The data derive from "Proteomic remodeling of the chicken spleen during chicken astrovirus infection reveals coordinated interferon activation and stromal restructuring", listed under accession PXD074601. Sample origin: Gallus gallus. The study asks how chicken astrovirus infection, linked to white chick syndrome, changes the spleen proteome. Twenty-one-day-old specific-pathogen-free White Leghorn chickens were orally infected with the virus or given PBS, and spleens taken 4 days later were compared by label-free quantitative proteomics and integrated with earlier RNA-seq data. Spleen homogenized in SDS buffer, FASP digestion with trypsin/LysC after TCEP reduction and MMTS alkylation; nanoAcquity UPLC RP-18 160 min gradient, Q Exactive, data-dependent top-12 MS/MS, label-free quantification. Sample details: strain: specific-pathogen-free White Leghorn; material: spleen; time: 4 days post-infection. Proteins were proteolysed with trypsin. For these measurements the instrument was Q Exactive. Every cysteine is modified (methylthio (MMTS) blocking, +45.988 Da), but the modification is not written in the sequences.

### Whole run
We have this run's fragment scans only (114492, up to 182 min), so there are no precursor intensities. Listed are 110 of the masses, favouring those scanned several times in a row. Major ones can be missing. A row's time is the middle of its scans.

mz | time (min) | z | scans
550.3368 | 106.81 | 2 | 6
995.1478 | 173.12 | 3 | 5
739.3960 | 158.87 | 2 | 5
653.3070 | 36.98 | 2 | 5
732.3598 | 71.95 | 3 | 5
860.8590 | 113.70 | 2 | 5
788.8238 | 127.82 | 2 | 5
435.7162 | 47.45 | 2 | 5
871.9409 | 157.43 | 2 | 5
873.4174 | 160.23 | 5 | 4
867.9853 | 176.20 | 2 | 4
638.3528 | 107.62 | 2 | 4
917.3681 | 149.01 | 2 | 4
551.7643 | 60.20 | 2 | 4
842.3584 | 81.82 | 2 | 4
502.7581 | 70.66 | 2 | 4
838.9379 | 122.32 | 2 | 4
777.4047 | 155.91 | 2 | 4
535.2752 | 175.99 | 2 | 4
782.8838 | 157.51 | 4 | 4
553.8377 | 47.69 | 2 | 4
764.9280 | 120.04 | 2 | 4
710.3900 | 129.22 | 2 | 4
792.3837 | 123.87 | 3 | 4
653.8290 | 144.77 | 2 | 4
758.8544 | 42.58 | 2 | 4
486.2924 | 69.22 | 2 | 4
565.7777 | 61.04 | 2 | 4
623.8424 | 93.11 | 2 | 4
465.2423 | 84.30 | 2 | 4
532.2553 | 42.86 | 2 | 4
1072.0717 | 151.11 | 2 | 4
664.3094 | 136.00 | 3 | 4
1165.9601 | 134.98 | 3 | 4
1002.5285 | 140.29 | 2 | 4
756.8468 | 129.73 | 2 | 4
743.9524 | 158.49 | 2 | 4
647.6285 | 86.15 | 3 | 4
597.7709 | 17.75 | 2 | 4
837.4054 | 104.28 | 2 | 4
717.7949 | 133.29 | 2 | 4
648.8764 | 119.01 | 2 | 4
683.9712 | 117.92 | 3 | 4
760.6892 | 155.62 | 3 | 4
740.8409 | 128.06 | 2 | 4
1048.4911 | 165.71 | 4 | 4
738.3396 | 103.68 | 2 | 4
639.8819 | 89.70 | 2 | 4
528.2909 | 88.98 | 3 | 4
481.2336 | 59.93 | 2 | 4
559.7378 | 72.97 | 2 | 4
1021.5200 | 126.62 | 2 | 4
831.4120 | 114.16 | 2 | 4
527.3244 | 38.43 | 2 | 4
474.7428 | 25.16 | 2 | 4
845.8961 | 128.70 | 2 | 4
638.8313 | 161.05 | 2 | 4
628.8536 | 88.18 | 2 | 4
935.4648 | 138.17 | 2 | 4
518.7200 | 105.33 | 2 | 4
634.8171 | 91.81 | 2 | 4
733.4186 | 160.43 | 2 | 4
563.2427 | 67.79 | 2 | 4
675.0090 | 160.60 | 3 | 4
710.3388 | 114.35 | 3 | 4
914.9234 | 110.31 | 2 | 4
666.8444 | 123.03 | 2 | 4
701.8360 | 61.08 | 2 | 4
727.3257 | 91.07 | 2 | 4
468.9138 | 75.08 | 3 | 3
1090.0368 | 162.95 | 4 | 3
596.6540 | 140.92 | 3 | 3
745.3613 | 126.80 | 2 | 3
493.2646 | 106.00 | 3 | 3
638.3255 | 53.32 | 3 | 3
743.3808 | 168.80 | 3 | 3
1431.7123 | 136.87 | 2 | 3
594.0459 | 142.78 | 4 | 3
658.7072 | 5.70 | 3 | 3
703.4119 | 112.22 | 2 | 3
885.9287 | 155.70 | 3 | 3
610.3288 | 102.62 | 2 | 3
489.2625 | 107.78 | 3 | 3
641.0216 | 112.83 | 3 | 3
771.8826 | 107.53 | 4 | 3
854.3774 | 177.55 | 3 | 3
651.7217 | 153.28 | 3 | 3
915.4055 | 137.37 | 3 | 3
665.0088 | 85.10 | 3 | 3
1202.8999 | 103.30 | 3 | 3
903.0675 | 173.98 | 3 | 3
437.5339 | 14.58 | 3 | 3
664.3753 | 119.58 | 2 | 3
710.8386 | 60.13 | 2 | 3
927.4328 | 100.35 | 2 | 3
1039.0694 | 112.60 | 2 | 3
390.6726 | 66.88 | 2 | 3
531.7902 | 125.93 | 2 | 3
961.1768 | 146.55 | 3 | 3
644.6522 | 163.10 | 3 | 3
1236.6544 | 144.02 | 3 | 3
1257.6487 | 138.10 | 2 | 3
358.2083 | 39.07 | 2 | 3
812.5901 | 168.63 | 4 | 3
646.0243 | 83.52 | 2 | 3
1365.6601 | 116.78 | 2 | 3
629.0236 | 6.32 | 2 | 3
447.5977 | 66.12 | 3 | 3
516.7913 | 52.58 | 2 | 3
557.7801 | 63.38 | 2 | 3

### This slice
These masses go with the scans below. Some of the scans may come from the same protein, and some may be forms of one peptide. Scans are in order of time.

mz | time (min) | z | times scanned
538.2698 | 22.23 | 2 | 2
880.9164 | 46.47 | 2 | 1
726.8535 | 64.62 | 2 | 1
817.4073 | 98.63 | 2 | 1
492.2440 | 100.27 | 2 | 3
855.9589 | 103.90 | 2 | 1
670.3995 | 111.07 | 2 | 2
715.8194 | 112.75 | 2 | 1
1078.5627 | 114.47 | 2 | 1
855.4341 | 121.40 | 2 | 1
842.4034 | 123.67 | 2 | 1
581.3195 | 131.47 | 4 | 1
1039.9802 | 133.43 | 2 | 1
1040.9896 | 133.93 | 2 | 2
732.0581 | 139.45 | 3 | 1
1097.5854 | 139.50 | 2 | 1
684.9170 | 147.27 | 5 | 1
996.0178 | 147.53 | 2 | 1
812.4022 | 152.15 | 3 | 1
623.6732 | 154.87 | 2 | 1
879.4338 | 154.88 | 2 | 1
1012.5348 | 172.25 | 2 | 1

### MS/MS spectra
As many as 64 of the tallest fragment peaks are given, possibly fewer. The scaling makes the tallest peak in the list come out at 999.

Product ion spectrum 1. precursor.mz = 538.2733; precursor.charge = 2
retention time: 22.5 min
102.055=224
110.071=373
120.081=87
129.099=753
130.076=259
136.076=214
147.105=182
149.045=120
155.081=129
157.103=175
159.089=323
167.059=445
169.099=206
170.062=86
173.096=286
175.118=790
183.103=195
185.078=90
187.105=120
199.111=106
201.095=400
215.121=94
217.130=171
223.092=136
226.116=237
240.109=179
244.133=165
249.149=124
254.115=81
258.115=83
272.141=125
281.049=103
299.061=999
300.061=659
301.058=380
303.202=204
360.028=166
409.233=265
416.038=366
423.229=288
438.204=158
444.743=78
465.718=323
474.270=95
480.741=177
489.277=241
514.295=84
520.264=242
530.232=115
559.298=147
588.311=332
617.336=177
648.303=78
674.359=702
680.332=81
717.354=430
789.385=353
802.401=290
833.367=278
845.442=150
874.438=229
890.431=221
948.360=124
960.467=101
Sequences that fit: not identified

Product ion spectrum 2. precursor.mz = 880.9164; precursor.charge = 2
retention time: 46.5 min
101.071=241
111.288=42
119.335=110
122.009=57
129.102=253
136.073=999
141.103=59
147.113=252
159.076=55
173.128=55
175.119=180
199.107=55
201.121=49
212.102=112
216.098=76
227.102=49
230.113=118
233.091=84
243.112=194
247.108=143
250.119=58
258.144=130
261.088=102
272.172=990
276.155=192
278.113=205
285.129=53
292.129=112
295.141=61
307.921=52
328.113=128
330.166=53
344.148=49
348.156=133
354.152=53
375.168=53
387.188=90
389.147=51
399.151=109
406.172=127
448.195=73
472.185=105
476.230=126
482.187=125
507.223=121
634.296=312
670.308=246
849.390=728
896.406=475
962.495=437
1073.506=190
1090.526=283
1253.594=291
Sequences that fit:
* YNQTYQLSQGTAEEK picked at isotope +1 - 0.99
Source protein: Tubulin--tyrosine ligase-like protein 12 SET-like domain-containing protein (RCJMB04_6f15, Q5F3V1)
What each peak is: 136.073 [imm(Y)]; 849.390 [y8]; 962.495 [y9]; 634.296 [y6]; 1253.594 [y11]; 1090.526 [y10]; 129.102 [y1-H2O]; 147.113 [y1]; 101.071 [imm(Q)]; 278.113 [b2]; 276.155 [y2]; 1073.506 [y10-NH3]; 258.144 [y2-H2O]; 406.172 [b3]; 476.230 [y4]; 507.223 [b4]; 230.113 [internal QT]; 292.129 [internal YQ]; 212.102 [internal QT-H2O]; 261.088 [b2-NH3]; 387.188 [y3-H2O]; 216.098 [internal SQ]; 250.119 [a2]; 159.076 [internal GT]; 173.128 [internal LS-CO]; 389.147 [b3-NH3]; 201.121 [internal LS]

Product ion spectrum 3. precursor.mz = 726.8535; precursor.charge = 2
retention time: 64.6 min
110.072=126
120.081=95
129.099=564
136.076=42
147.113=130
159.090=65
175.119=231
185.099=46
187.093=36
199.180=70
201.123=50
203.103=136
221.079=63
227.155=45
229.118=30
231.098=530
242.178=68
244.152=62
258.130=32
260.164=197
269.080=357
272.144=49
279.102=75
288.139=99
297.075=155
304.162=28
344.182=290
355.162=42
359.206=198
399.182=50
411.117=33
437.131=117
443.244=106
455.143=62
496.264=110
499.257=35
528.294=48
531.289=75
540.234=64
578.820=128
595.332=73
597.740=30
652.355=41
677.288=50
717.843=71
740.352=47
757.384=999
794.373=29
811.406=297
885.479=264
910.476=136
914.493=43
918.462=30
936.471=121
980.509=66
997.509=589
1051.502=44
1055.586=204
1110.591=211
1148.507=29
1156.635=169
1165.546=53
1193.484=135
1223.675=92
Sequences that fit:
* CFTGLKPEQVER - 0.99
Source protein: Aspartate aminotransferase, mitochondrial (GOT2, P00508)
What each peak is: 757.384 [y6]; 269.080 [a2]; 885.479 [y7]; 175.119 [y1]; 1055.586 [y9]; 1156.635 [y10]; 297.075 [b2]; 578.820 [y10++]; 437.131 [b4-H2O]; 443.244 [y7++]; 120.081 [imm(F)]; 531.289 [y4]; 717.843 [precursor-H2O++]; 455.143 [b4]; 528.294 [y9++]; 740.352 [y6-NH3]; 355.162 [internal PEQ]; 652.355 [y11++]; 304.162 [y2]

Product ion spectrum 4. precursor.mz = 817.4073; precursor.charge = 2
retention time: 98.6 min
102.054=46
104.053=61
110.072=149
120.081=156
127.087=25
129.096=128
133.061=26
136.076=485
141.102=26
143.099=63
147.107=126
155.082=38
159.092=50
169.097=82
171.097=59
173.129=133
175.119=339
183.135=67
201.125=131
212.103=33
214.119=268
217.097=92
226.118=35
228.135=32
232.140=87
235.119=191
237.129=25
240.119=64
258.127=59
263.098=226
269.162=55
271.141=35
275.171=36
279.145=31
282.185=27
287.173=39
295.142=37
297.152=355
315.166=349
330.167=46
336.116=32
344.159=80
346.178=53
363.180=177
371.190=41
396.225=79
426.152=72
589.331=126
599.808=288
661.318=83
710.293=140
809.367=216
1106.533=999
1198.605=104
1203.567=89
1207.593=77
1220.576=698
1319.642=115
Sequences that fit:
* VNTVNPTVVMTDMGR - 0.99
Source protein: D-erythrulose reductase (DER, Q8JIS3)
What each peak is: 1106.533 [y10]; 1220.576 [y11]; 297.152 [b3-H2O]; 315.166 [b3]; 175.119 [y1]; 214.119 [b2]; 809.367 [y7]; 363.180 [y3]; 710.293 [y6]; 173.129 [internal TV-CO]; 201.125 [internal TV]; 1319.642 [y12]; 232.140 [y2]; 396.225 [b4-H2O]; 104.053 [imm(M)]; 287.173 [a3]; 212.103 [internal NP]

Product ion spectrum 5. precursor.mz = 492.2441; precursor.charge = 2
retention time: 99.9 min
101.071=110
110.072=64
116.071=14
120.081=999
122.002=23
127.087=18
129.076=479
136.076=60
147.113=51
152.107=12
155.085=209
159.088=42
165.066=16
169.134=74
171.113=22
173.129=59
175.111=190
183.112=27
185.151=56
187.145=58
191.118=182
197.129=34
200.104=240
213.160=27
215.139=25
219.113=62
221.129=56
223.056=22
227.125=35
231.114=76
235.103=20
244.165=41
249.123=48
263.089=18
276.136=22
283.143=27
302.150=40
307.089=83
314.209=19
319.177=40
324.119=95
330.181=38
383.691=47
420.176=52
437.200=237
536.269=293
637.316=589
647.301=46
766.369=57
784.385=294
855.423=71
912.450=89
Sequences that fit:
* AGAFTVICR - 0.99
Source protein: Aspartate aminotransferase, mitochondrial (GOT2, P00508)
What each peak is: 120.081 [imm(F)]; 637.316 [y5]; 784.385 [y6]; 536.269 [y4]; 200.104 [b3]; 437.200 [y3]; 191.118 [internal AF-CO]; 101.071 [a2]; 324.119 [y2]; 912.450 [y8]; 307.089 [y2-NH3]; 231.114 [internal FT-H2O]; 855.423 [y7]; 219.113 [internal AF]; 766.369 [y6-H2O]; 221.129 [internal FT-CO]; 420.176 [y3-NH3]; 249.123 [internal FT]; 383.691 [y6-H2O++]; 213.160 [internal VI]; 276.136 [internal GAF]; 314.209 [internal TVI]; 263.089 [internal IC]

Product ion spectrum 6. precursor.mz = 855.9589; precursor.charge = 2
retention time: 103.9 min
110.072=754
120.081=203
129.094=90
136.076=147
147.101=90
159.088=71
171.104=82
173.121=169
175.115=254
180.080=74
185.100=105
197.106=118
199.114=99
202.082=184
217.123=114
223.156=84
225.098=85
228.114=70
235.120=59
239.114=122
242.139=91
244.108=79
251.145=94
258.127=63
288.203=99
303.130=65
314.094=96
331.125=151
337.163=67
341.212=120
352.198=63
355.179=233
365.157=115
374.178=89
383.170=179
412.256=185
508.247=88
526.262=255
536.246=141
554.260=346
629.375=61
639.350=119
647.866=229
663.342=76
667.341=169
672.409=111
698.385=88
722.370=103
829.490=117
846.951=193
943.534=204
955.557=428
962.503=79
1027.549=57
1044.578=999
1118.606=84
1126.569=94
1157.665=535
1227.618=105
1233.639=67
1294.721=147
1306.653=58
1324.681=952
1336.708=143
Sequences that fit:
* SLDTHITNSLNNIIR - 0.99
Source protein: Tubulin--tyrosine ligase-like protein 12 SET-like domain-containing protein (RCJMB04_6f15, Q5F3V1)
What each peak is: 1044.578 [y9]; 110.072 [imm(H)]; 1157.665 [y10]; 554.260 [b5]; 526.262 [a5]; 647.866 [y11++]; 943.534 [y8]; 846.951 [precursor-H2O++]; 667.341 [b6]; 1294.721 [y11]; 536.246 [b5-H2O]; 639.350 [y11-NH3++]; 829.490 [y7]; 288.203 [y2]; 698.385 [y12++]; 303.130 [internal TNS]; 352.198 [internal THI]; 629.375 [y5]; 1027.549 [y9-NH3]

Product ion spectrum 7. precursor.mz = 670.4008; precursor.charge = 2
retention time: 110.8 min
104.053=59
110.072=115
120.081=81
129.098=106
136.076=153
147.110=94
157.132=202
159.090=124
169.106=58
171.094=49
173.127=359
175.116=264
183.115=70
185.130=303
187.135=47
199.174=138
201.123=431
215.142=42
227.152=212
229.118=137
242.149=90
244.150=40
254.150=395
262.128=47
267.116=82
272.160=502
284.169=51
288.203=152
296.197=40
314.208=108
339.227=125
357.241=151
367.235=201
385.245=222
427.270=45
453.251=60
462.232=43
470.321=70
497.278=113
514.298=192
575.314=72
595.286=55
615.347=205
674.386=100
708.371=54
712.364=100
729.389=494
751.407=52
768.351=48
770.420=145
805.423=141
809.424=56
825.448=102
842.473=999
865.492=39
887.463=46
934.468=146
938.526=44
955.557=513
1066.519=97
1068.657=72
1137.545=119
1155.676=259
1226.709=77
Sequences that fit:
* IASLILNTPELR - 0.99
Source protein: Aspartate aminotransferase, mitochondrial (GOT2, P00508)
What each peak is: 842.473 [y7]; 955.557 [y8]; 272.160 [b3]; 729.389 [y6]; 254.150 [b3-H2O]; 185.130 [b2]; 175.116 [y1]; 1155.676 [y10]; 385.245 [b4]; 615.347 [y5]; 157.132 [a2]; 367.235 [b4-H2O]; 514.298 [y4]; 288.203 [y2]; 314.208 [internal SLI]; 825.448 [y7-NH3]; 712.364 [y6-NH3]; 1226.709 [y11]; 938.526 [y8-NH3]; 296.197 [internal SLI-H2O]
Another precursor seems to contribute: SLAMEMVLTGER, 2+, precursor 668.83. Ions: 201.123 [b2]; 462.232 [y4]; 575.314 [y5]; 674.386 [y6]; 805.423 [y7]; 934.468 [y8]

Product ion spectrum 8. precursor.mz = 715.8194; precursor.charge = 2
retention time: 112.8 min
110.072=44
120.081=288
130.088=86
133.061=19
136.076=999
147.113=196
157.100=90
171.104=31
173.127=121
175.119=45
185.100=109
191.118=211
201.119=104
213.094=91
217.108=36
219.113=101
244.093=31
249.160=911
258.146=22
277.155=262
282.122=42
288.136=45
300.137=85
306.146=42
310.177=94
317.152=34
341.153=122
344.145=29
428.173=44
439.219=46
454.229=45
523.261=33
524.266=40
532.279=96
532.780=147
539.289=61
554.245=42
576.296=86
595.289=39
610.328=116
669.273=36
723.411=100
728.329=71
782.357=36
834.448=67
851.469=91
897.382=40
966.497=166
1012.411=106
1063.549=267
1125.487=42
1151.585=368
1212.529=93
Sequences that fit:
* AFSLDDLDDYEK - 0.99
Source protein: Tubulin--tyrosine ligase-like protein 12 SET-like domain-containing protein (RCJMB04_6f15, Q5F3V1)
What each peak is: 136.076 [imm(Y)]; 120.081 [imm(F)]; 191.118 [a2]; 147.113 [y1]; 1012.411 [y8]; 219.113 [b2]; 1212.529 [y10]; 130.088 [y1-NH3]; 439.219 [y3]; 288.136 [b3-H2O]; 1125.487 [y9]; 554.245 [y4]; 306.146 [b3]; 897.382 [y7]; 782.357 [y6]; 669.273 [y5]; 344.145 [internal LDD]; 258.146 [y2-H2O]

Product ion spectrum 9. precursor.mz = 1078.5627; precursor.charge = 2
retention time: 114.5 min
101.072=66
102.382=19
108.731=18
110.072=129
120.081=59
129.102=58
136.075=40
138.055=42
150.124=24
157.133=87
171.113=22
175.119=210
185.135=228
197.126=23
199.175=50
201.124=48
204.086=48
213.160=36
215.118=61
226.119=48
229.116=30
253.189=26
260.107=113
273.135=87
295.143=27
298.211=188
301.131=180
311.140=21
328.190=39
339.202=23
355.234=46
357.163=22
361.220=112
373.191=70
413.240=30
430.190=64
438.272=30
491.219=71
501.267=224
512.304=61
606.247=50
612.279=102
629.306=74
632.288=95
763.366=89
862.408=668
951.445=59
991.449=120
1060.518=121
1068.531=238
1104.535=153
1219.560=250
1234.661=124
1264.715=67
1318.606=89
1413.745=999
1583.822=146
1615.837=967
Sequences that fit:
* QMIAQGLPGAIVNVSSQASQR picked at isotope +1 - 0.35
* QMIAQ(deam)GLPGAIVNVSSQASQR - 0.05
Source protein: D-erythrulose reductase (DER, Q8JIS3), if the peptide is right
What each peak is under the best match: 1413.745 [y14]; 175.119 [y1]; 260.107 [b2]; 612.279 [b6-NH3]; 763.366 [y7]; 629.306 [b6]; 373.191 [b3]; 101.072 [a1]; 226.119 [internal PGA]; 438.272 [internal PGAIV]; 339.202 [internal LPGA]

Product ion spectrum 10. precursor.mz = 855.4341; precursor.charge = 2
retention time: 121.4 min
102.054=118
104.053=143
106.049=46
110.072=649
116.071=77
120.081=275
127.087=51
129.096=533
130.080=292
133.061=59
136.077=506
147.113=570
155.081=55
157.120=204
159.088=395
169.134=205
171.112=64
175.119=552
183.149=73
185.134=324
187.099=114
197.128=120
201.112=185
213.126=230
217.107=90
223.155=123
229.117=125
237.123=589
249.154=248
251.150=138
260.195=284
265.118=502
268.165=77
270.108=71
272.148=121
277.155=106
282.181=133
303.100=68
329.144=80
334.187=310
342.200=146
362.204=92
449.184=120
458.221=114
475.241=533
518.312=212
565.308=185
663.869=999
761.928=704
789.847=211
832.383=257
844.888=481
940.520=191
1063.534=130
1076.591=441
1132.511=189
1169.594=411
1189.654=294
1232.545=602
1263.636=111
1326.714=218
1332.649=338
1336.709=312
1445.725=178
Sequences that fit:
* TYLYNDLYVYNIR - 0.99
Source protein: Kelch domain containing 4 (KLHDC4, A0A8V0XWU6)
What each peak is: 237.123 [a2]; 175.119 [y1]; 136.077 [imm(Y)]; 265.118 [b2]; 1169.594 [y9]; 1332.649 [y10]; 940.520 [y7]; 565.308 [y4]; 1445.725 [y11]

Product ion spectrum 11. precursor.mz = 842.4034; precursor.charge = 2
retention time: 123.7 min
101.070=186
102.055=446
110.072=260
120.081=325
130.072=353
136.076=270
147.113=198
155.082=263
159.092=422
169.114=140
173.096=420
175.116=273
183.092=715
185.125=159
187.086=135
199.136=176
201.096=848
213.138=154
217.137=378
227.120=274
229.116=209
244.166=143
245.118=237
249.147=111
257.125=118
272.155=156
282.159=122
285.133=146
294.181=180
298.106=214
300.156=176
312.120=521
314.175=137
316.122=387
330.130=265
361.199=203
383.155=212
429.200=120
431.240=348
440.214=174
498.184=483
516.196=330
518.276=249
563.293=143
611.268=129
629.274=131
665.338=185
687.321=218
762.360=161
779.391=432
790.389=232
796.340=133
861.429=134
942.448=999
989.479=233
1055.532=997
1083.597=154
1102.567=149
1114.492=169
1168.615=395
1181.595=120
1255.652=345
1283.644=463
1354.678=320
Sequences that fit:
* EAEADILYNFSHFK - 0.99
Source protein: Tubulin--tyrosine ligase-like protein 12 SET-like domain-containing protein (RCJMB04_6f15, Q5F3V1)
What each peak is: 942.448 [y7]; 1055.532 [y8]; 312.120 [b3-H2O]; 498.184 [b5-H2O]; 1283.644 [y10]; 102.055 [a1]; 779.391 [y6]; 1168.615 [y9]; 431.240 [y3]; 516.196 [b5]; 120.081 [imm(F)]; 1354.678 [y11]; 136.076 [imm(Y)]; 330.130 [b3]; 110.072 [imm(H)]; 518.276 [y4]; 383.155 [b4-H2O]; 147.113 [y1]; 665.338 [y5]; 294.181 [y2]; 300.156 [internal ADI]; 762.360 [y6-NH3]; 285.133 [internal HF]; 629.274 [b6]; 611.268 [b6-H2O]; 429.200 [internal EADI]

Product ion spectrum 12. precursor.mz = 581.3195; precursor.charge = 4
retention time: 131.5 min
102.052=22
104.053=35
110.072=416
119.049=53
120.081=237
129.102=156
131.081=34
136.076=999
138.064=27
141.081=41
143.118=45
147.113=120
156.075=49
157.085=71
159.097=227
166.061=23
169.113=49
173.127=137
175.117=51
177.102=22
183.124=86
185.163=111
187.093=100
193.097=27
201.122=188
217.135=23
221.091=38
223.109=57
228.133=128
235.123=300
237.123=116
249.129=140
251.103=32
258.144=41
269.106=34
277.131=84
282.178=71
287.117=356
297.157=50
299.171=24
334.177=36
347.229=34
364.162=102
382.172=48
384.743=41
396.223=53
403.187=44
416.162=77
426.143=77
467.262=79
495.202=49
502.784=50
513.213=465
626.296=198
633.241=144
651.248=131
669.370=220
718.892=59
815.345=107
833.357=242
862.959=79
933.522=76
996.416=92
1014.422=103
Sequences that fit:
* ISVAGVASSNVGYLAHAIHQVTK - 0.90
Source protein: Aspartate aminotransferase, mitochondrial (GOT2, P00508)
What each peak is: 136.076 [imm(Y)]; 110.072 [imm(H)]; 669.370 [y12++]; 201.122 [b2]; 129.102 [y1-H2O]; 173.127 [a2]; 228.133 [internal VAG]; 147.113 [y1]; 467.262 [y8++]; 862.959 [y16++]; 933.522 [y8]; 282.178 [b3-H2O]; 718.892 [y13++]; 502.784 [y9++]; 258.144 [internal SVA]; 334.177 [internal GYL]; 347.229 [y3]; 299.171 [internal AGVA]

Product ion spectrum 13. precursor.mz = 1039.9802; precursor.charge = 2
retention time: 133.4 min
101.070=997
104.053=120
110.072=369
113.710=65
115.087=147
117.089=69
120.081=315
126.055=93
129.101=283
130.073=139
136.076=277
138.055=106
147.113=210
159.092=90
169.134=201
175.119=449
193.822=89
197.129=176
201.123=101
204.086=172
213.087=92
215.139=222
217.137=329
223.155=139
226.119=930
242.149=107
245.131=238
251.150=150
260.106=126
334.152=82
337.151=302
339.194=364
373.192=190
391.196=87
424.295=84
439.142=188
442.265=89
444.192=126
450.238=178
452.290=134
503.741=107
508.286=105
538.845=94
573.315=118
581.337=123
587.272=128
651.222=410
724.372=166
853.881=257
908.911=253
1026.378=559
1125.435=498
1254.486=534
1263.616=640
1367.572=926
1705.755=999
Sequences that fit:
* IMQPQILEVNFNPDCDR picked at isotope +1 - 0.99
Source protein: Tubulin--tyrosine ligase-like protein 12 SET-like domain-containing protein (RCJMB04_6f15, Q5F3V1)
What each peak is: 1705.755 [y14]; 101.070 [imm(Q)]; 226.119 [internal QP]; 1367.572 [y11]; 1026.378 [y8]; 1254.486 [y10]; 1125.435 [y9]; 175.119 [y1]; 651.222 [y5]; 217.137 [a2]; 120.081 [imm(F)]; 908.911 [y15-NH3++]; 245.131 [b2]; 373.192 [b3]; 439.142 [y3]; 452.290 [internal PQIL]; 260.106 [internal MQ]; 104.053 [imm(M)]; 242.149 [internal QI]; 213.087 [internal PD]

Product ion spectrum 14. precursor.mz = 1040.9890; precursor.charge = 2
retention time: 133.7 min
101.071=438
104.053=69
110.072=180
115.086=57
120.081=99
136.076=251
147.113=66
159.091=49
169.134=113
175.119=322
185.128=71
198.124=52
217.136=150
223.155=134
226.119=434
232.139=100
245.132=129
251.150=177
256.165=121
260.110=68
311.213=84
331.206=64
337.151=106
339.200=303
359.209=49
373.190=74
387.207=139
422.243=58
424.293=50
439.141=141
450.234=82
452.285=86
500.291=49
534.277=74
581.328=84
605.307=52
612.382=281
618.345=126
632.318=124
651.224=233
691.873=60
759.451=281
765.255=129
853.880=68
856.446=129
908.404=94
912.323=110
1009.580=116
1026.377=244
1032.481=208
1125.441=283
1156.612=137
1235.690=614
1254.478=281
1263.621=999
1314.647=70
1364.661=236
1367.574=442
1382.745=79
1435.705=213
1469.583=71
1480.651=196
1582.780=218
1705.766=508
Sequences that fit:
* IMQPQILEVNFNPDCDR picked at isotope +3 - 0.99
Source protein: Tubulin--tyrosine ligase-like protein 12 SET-like domain-containing protein (RCJMB04_6f15, Q5F3V1)
What each peak is: 1705.766 [y14]; 1367.574 [y11]; 101.071 [imm(Q)]; 175.119 [y1]; 339.200 [internal PQI]; 1125.441 [y9]; 1254.478 [y10]; 1026.377 [y8]; 651.224 [y5]; 1480.651 [y12]; 217.136 [a2]; 439.141 [y3]; 245.132 [b2]; 765.255 [y6]; 912.323 [y7]; 120.081 [imm(F)]; 908.404 [y15-H2O++]; 452.285 [internal PQIL]; 581.328 [internal PQILE]; 373.190 [b3]; 104.053 [imm(M)]

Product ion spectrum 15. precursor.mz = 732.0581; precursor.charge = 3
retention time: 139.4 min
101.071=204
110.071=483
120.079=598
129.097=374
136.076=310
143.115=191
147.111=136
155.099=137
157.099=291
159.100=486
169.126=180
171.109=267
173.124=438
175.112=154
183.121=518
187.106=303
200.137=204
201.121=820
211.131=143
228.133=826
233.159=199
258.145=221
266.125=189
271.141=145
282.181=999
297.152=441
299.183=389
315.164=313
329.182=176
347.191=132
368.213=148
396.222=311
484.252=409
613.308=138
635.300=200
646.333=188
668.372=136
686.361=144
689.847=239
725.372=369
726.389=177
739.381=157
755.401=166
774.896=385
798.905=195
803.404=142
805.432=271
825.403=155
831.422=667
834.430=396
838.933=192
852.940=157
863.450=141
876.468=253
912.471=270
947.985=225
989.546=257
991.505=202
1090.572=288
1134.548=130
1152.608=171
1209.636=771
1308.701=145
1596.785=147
Compared with scan 12, this peptide measures about 128.10 Da lighter. The peaks in common include scan 12's b2. Moved by the same mass, divided by the ion's charge: scan 12's y8 to 805.432 (y7 here), y16++ to 798.905 (y15++ here).
Sequences that fit:
* ISVAGVASSNVGYLAHAIHQVT - 0.99
Source protein: Aspartate aminotransferase, mitochondrial (GOT2, P00508)
What each peak is: 282.181 [b3-H2O]; 228.133 [internal VAG]; 201.121 [b2]; 1209.636 [y11]; 110.071 [imm(H)]; 484.252 [y4]; 834.430 [y16++]; 315.164 [internal SVAG]; 136.076 [imm(Y)]; 805.432 [y7]; 912.471 [y18++]; 989.546 [y9]; 876.468 [y8]; 947.985 [y19++]; 258.145 [internal SVA]; 101.071 [imm(Q)]; 798.905 [y15++]; 646.333 [y12-NH3++]; 726.389 [precursor-NH3+++]; 329.182 [y3-H2O]; 1152.608 [y10]; 755.401 [y14++]; 1596.785 [y15]; 271.141 [internal NVG]; 1308.701 [y12]; 668.372 [y6]; 347.191 [y3]

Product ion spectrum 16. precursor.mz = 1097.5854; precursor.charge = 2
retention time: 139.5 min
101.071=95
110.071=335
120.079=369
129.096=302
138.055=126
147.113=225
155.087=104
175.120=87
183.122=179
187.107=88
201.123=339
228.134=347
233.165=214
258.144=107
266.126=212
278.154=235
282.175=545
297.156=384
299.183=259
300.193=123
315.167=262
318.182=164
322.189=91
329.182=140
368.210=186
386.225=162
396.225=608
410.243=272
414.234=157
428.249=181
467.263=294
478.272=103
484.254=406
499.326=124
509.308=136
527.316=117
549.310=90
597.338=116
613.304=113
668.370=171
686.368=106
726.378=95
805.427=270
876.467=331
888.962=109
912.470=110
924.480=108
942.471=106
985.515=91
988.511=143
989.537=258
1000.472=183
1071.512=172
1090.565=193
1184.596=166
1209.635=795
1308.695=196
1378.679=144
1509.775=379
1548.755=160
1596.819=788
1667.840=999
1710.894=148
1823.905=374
Same neutral mass as scan 15, in a different charge state and at about the same time. The peaks in common include scan 15's y6, y7, y8, y9, y11, y12, y15 and y18++.
Sequences that fit:
* ISVAGVASSNVGYLAHAIHQVT - 0.99
Source protein: Aspartate aminotransferase, mitochondrial (GOT2, P00508)
What each peak is: 1667.840 [y16]; 1209.635 [y11]; 1596.819 [y15]; 484.254 [y4]; 1509.775 [y14]; 1823.905 [y18]; 228.134 [internal QV]; 201.123 [b2]; 110.071 [imm(H)]; 876.467 [y8]; 410.243 [b5-H2O]; 805.427 [y7]; 315.167 [internal SVAG]; 989.537 [y9]; 266.126 [internal HQ]; 1308.695 [y12]; 428.249 [b5]; 668.370 [y6]; 1710.894 [b18]; 988.511 [b20++]; 329.182 [y3-H2O]; 509.308 [b6-H2O]; 300.193 [b3]; 527.316 [b6]; 597.338 [y5]; 912.470 [y18++]; 924.480 [b19++]; 258.144 [internal SVA]; 478.272 [internal IHQV]; 101.071 [imm(Q)]; 322.189 [internal LAH]; 985.515 [b11]; 187.107 [internal SV]

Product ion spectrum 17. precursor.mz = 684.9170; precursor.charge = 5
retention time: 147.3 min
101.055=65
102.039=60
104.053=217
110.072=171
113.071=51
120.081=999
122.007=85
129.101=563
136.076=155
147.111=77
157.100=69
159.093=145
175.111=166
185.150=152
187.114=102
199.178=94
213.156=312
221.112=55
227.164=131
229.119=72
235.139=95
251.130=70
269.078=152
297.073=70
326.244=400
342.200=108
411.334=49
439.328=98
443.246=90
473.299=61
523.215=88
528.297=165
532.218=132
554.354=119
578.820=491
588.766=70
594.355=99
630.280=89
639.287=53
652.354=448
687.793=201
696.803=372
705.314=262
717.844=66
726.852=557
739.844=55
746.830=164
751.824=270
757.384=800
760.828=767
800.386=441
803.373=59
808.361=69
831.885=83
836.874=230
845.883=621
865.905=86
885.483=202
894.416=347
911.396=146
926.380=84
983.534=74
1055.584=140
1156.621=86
Compared with scan 3, the neutral mass is about 1967.86 Da heavier. Recurring here: scan 3's y6, y7, y7++, y9, y9++, y10, y10++ and y11++.
Sequences that fit:
* EGSSHNWQHITDQIGMFCFTGLKPEQVER - 0.99
Source protein: Aspartate aminotransferase, mitochondrial (GOT2, P00508)
What each peak is: 120.081 [imm(F)]; 757.384 [y6]; 760.828 [b13++]; 845.883 [b15++]; 726.852 [y12++]; 578.820 [y10++]; 652.354 [y11++]; 800.386 [y13++]; 696.803 [b12++]; 894.416 [y15++]; 751.824 [b13-H2O++]; 836.874 [b15-H2O++]; 104.053 [imm(M)]; 885.483 [y7]; 687.793 [b12-H2O++]; 110.072 [imm(H)]; 528.297 [y9++]; 269.078 [internal FC-CO]; 911.396 [b16++]; 159.093 [imm(W)]; 1055.584 [y9]; 532.218 [b9++]; 443.246 [y7++]; 630.280 [b11-H2O++]; 523.215 [b9-H2O++]; 865.905 [y14++]; 1156.621 [y10]; 926.380 [b8]; 229.119 [internal VE]; 588.766 [b10++]; 297.073 [internal FC]; 808.361 [b14-H2O++]; 717.844 [y12-H2O++]; 639.287 [b11++]

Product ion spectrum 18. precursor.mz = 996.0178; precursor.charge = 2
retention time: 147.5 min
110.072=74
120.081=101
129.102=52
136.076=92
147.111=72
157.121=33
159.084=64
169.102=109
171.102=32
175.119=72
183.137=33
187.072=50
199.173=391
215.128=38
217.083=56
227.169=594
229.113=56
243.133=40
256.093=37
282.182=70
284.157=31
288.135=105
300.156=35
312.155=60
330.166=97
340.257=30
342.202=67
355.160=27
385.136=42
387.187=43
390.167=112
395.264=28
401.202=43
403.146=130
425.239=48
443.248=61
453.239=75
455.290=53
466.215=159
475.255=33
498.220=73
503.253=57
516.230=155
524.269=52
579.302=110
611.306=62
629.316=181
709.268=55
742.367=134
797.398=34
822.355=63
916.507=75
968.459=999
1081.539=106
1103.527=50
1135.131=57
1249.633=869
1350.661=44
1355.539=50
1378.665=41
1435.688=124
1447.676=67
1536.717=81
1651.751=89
Sequences that fit:
* ILIDTGEPAIPEYIGCLK - 0.99
Source protein: Endoribonuclease LACTB2 (LACTB2, A0A8V0XK56)
What each peak is: 968.459 [y8]; 1249.633 [y11]; 466.215 [y4]; 742.367 [y6]; 403.146 [internal DTGE]; 1435.688 [y13]; 390.167 [internal PEY]; 579.302 [y5]; 1081.539 [y9]; 330.166 [internal IDT]; 136.076 [imm(Y)]; 1651.751 [y15]; 1536.717 [y14]; 147.111 [y1]; 282.182 [internal PAI]; 342.202 [internal LID]; 443.248 [internal LIDT]; 312.155 [internal IDT-H2O]; 217.083 [internal DT]; 709.268 [internal PEYIGC]; 455.290 [b4]; 129.102 [y1-H2O]; 187.072 [internal GE]; 387.187 [internal IDTG]; 1378.665 [y12]; 340.257 [b3]; 355.160 [internal GEPA]

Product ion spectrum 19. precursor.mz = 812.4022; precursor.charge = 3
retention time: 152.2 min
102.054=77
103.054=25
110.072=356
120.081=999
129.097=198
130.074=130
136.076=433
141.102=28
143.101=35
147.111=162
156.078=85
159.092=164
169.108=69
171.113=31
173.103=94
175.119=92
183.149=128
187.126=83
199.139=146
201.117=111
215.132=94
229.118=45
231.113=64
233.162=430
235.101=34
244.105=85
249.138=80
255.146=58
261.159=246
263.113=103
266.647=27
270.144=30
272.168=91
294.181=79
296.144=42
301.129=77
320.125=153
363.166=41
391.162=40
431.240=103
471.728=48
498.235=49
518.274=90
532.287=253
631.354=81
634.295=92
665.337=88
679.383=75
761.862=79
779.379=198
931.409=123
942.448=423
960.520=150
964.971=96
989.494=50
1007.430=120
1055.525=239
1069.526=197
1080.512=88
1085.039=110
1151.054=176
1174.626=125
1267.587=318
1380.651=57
Relative to scan 11, the neutral mass is about 751.39 Da heavier. Shared peaks include scan 11's y1, y2, y3, y4, y5, y6, y7 and y8. Shifted by that mass: scan 11's b5 to 1267.587 (b11 here), b6 to 1380.651 (b12 here).
Sequences that fit:
* FLFTDKEAEADILYNFSHFK - 0.99
Source protein: Tubulin--tyrosine ligase-like protein 12 SET-like domain-containing protein (RCJMB04_6f15, Q5F3V1)
What each peak is: 120.081 [imm(F)]; 136.076 [imm(Y)]; 233.162 [a2]; 942.448 [y7]; 110.072 [imm(H)]; 1267.587 [b11]; 261.159 [b2]; 1055.525 [y8]; 779.379 [y6]; 147.111 [y1]; 431.240 [y3]; 634.295 [b11++]; 518.274 [y4]; 665.337 [y5]; 294.181 [y2]; 102.054 [imm(E)]; 1380.651 [b12]; 471.728 [y7++]; 229.118 [internal DI]

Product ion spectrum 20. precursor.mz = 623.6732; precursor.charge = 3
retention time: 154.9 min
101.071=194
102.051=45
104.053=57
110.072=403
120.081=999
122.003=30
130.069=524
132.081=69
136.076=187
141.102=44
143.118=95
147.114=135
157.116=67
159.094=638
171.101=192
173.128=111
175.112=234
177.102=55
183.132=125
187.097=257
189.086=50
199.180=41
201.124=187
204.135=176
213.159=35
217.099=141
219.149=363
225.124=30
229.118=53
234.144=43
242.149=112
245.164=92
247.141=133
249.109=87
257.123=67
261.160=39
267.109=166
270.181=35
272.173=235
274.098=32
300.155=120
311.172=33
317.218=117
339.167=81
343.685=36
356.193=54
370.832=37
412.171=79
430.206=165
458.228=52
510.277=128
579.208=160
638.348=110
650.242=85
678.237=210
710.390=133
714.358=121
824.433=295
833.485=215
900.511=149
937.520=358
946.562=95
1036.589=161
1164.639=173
Sequences that fit:
* VFTDIQQVLNSLTHPR picked at isotope +1 - 0.99
Source protein: Tubulin--tyrosine ligase-like protein 12 SET-like domain-containing protein (RCJMB04_6f15, Q5F3V1)
What each peak is: 120.081 [imm(F)]; 110.072 [imm(H)]; 219.149 [a2]; 937.520 [y8]; 824.433 [y7]; 272.173 [y2]; 101.071 [imm(Q)]; 1164.639 [y10]; 1036.589 [y9]; 710.390 [y6]; 247.141 [b2]; 510.277 [y4]; 638.348 [y11-NH3++]; 356.193 [internal QQV]

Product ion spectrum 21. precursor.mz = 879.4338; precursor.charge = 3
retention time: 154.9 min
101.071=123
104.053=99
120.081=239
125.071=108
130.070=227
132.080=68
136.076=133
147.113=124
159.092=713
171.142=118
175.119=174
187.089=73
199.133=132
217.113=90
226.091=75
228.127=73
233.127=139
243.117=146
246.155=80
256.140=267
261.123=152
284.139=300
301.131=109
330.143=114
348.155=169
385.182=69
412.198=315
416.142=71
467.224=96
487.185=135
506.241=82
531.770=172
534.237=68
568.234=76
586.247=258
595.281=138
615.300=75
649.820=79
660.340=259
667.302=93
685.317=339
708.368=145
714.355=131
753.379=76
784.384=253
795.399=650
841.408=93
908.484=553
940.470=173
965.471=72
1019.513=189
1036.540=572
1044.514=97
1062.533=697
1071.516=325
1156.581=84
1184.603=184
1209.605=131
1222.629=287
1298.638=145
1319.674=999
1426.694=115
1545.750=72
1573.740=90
Sequences that fit:
* LSEERPEVMLNQFPCENLLTVK picked at isotope +1 - 0.90
Source protein: Tubulin--tyrosine ligase-like protein 12 SET-like domain-containing protein (RCJMB04_6f15, Q5F3V1)
What each peak is: 1319.674 [y11-H2O]; 1062.533 [y9]; 1071.516 [b9]; 412.198 [b7-H2O++]; 660.340 [y11-H2O++]; 120.081 [imm(F)]; 1184.603 [b10]; 940.470 [b8]; 531.770 [y9++]; 1298.638 [b11]; 1209.605 [y10]; 147.113 [y1]; 101.071 [imm(Q)]; 1426.694 [b12]; 104.053 [imm(M)]; 1044.514 [y9-H2O]; 841.408 [b7]; 1573.740 [b13]; 649.820 [b11++]; 615.300 [b5]; 965.471 [y8]
Another precursor seems to contribute: VVNGQDAVPYSWPWQISLQYER, 3+, precursor 879.10. Ions: 175.119 [y1]; 467.224 [y3]; 595.281 [y4]; 708.368 [y5]; 795.399 [y6]; 908.484 [y7]; 1036.540 [y8]

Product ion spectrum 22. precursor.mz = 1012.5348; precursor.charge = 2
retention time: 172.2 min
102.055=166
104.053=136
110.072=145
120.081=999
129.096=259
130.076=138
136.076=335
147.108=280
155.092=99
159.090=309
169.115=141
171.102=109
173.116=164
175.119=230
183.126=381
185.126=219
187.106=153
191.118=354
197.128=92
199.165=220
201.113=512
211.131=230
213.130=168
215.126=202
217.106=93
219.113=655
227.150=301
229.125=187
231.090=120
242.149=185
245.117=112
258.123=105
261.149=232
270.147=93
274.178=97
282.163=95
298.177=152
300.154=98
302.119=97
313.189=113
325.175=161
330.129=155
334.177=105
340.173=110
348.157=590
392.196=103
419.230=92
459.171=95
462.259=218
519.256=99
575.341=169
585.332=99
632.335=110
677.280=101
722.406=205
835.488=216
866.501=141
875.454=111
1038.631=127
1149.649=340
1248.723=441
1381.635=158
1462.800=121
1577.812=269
Sequences that fit:
* FAEVDDVVNSILFLLSDK - 0.99
Source protein: D-erythrulose reductase (DER, Q8JIS3)
What each peak is: 120.081 [imm(F)]; 219.113 [b2]; 348.157 [b3]; 1248.723 [y11]; 191.118 [a2]; 1149.649 [y10]; 1577.812 [y14]; 462.259 [y4]; 835.488 [y7]; 722.406 [y6]; 575.341 [y5]; 102.055 [imm(E)]; 330.129 [internal VDD]; 1462.800 [y13]; 313.189 [internal VVN]; 245.117 [y2-NH3]; 677.280 [b6]; 300.154 [internal AEV]; 459.171 [internal EVDD]

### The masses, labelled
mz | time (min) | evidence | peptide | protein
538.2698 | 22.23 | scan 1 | unknown | -
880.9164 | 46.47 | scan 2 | YNQTYQLSQGTAEEK picked at isotope +1 | Tubulin--tyrosine ligase-like protein 12 SET-like domain-containing protein (Q5F3V1)
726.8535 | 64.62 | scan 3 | CFTGLKPEQVER | GOT2
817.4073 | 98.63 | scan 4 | VNTVNPTVVMTDMGR | DER
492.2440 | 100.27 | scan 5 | AGAFTVICR | GOT2
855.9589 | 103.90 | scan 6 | SLDTHITNSLNNIIR | Tubulin--tyrosine ligase-like protein 12 SET-like domain-containing protein (Q5F3V1)
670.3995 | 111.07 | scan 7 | IASLILNTPELR | GOT2
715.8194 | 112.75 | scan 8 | AFSLDDLDDYEK | Tubulin--tyrosine ligase-like protein 12 SET-like domain-containing protein (Q5F3V1)
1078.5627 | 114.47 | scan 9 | QMIAQGLPGAIVNVSSQASQR picked at isotope +1 (only a guess) | DER, if the peptide is right
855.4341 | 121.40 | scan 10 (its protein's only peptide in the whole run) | TYLYNDLYVYNIR | KLHDC4 (rests on one peptide)
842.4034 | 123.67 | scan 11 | EAEADILYNFSHFK | Tubulin--tyrosine ligase-like protein 12 SET-like domain-containing protein (Q5F3V1)
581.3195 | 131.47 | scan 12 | ISVAGVASSNVGYLAHAIHQVTK | GOT2
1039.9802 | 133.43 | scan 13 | IMQPQILEVNFNPDCDR picked at isotope +1 | Tubulin--tyrosine ligase-like protein 12 SET-like domain-containing protein (Q5F3V1)
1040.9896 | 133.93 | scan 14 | IMQPQILEVNFNPDCDR picked at isotope +3 | Tubulin--tyrosine ligase-like protein 12 SET-like domain-containing protein (Q5F3V1)
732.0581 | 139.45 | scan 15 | ISVAGVASSNVGYLAHAIHQVT | GOT2
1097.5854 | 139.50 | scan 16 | ISVAGVASSNVGYLAHAIHQVT | GOT2
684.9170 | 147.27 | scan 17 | EGSSHNWQHITDQIGMFCFTGLKPEQVER | GOT2
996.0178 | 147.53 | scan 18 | ILIDTGEPAIPEYIGCLK | LACTB2
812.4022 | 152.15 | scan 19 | FLFTDKEAEADILYNFSHFK | Tubulin--tyrosine ligase-like protein 12 SET-like domain-containing protein (Q5F3V1)
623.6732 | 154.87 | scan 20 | VFTDIQQVLNSLTHPR picked at isotope +1 | Tubulin--tyrosine ligase-like protein 12 SET-like domain-containing protein (Q5F3V1)
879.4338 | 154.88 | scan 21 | LSEERPEVMLNQFPCENLLTVK picked at isotope +1 | Tubulin--tyrosine ligase-like protein 12 SET-like domain-containing protein (Q5F3V1)
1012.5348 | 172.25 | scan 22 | FAEVDDVVNSILFLLSDK | DER

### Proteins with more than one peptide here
- Scans 2, 6, 8, 11, 13, 14, 19, 20 and 21: 8 peptides of Tubulin--tyrosine ligase-like protein 12 SET-like domain-containing protein (RCJMB04_6f15, Q5F3V1). These scans cover residues 156-170, 290-325, 330-351, 409-423, 482-493 and 581-597 of its 627 residues.
- Scans 3, 5, 7, 12, 15, 16 and 17: 6 peptides of Aspartate aminotransferase, mitochondrial (GOT2, P00508). These scans cover residues 281-289, 319-330, 358-386 and 401-423 of its 423 residues.
- Scans 4 and 22: 2 peptides of D-erythrulose reductase (DER, Q8JIS3). These scans cover residues 176-190 and 211-228 of its 246 residues. Scan 9 may belong here too.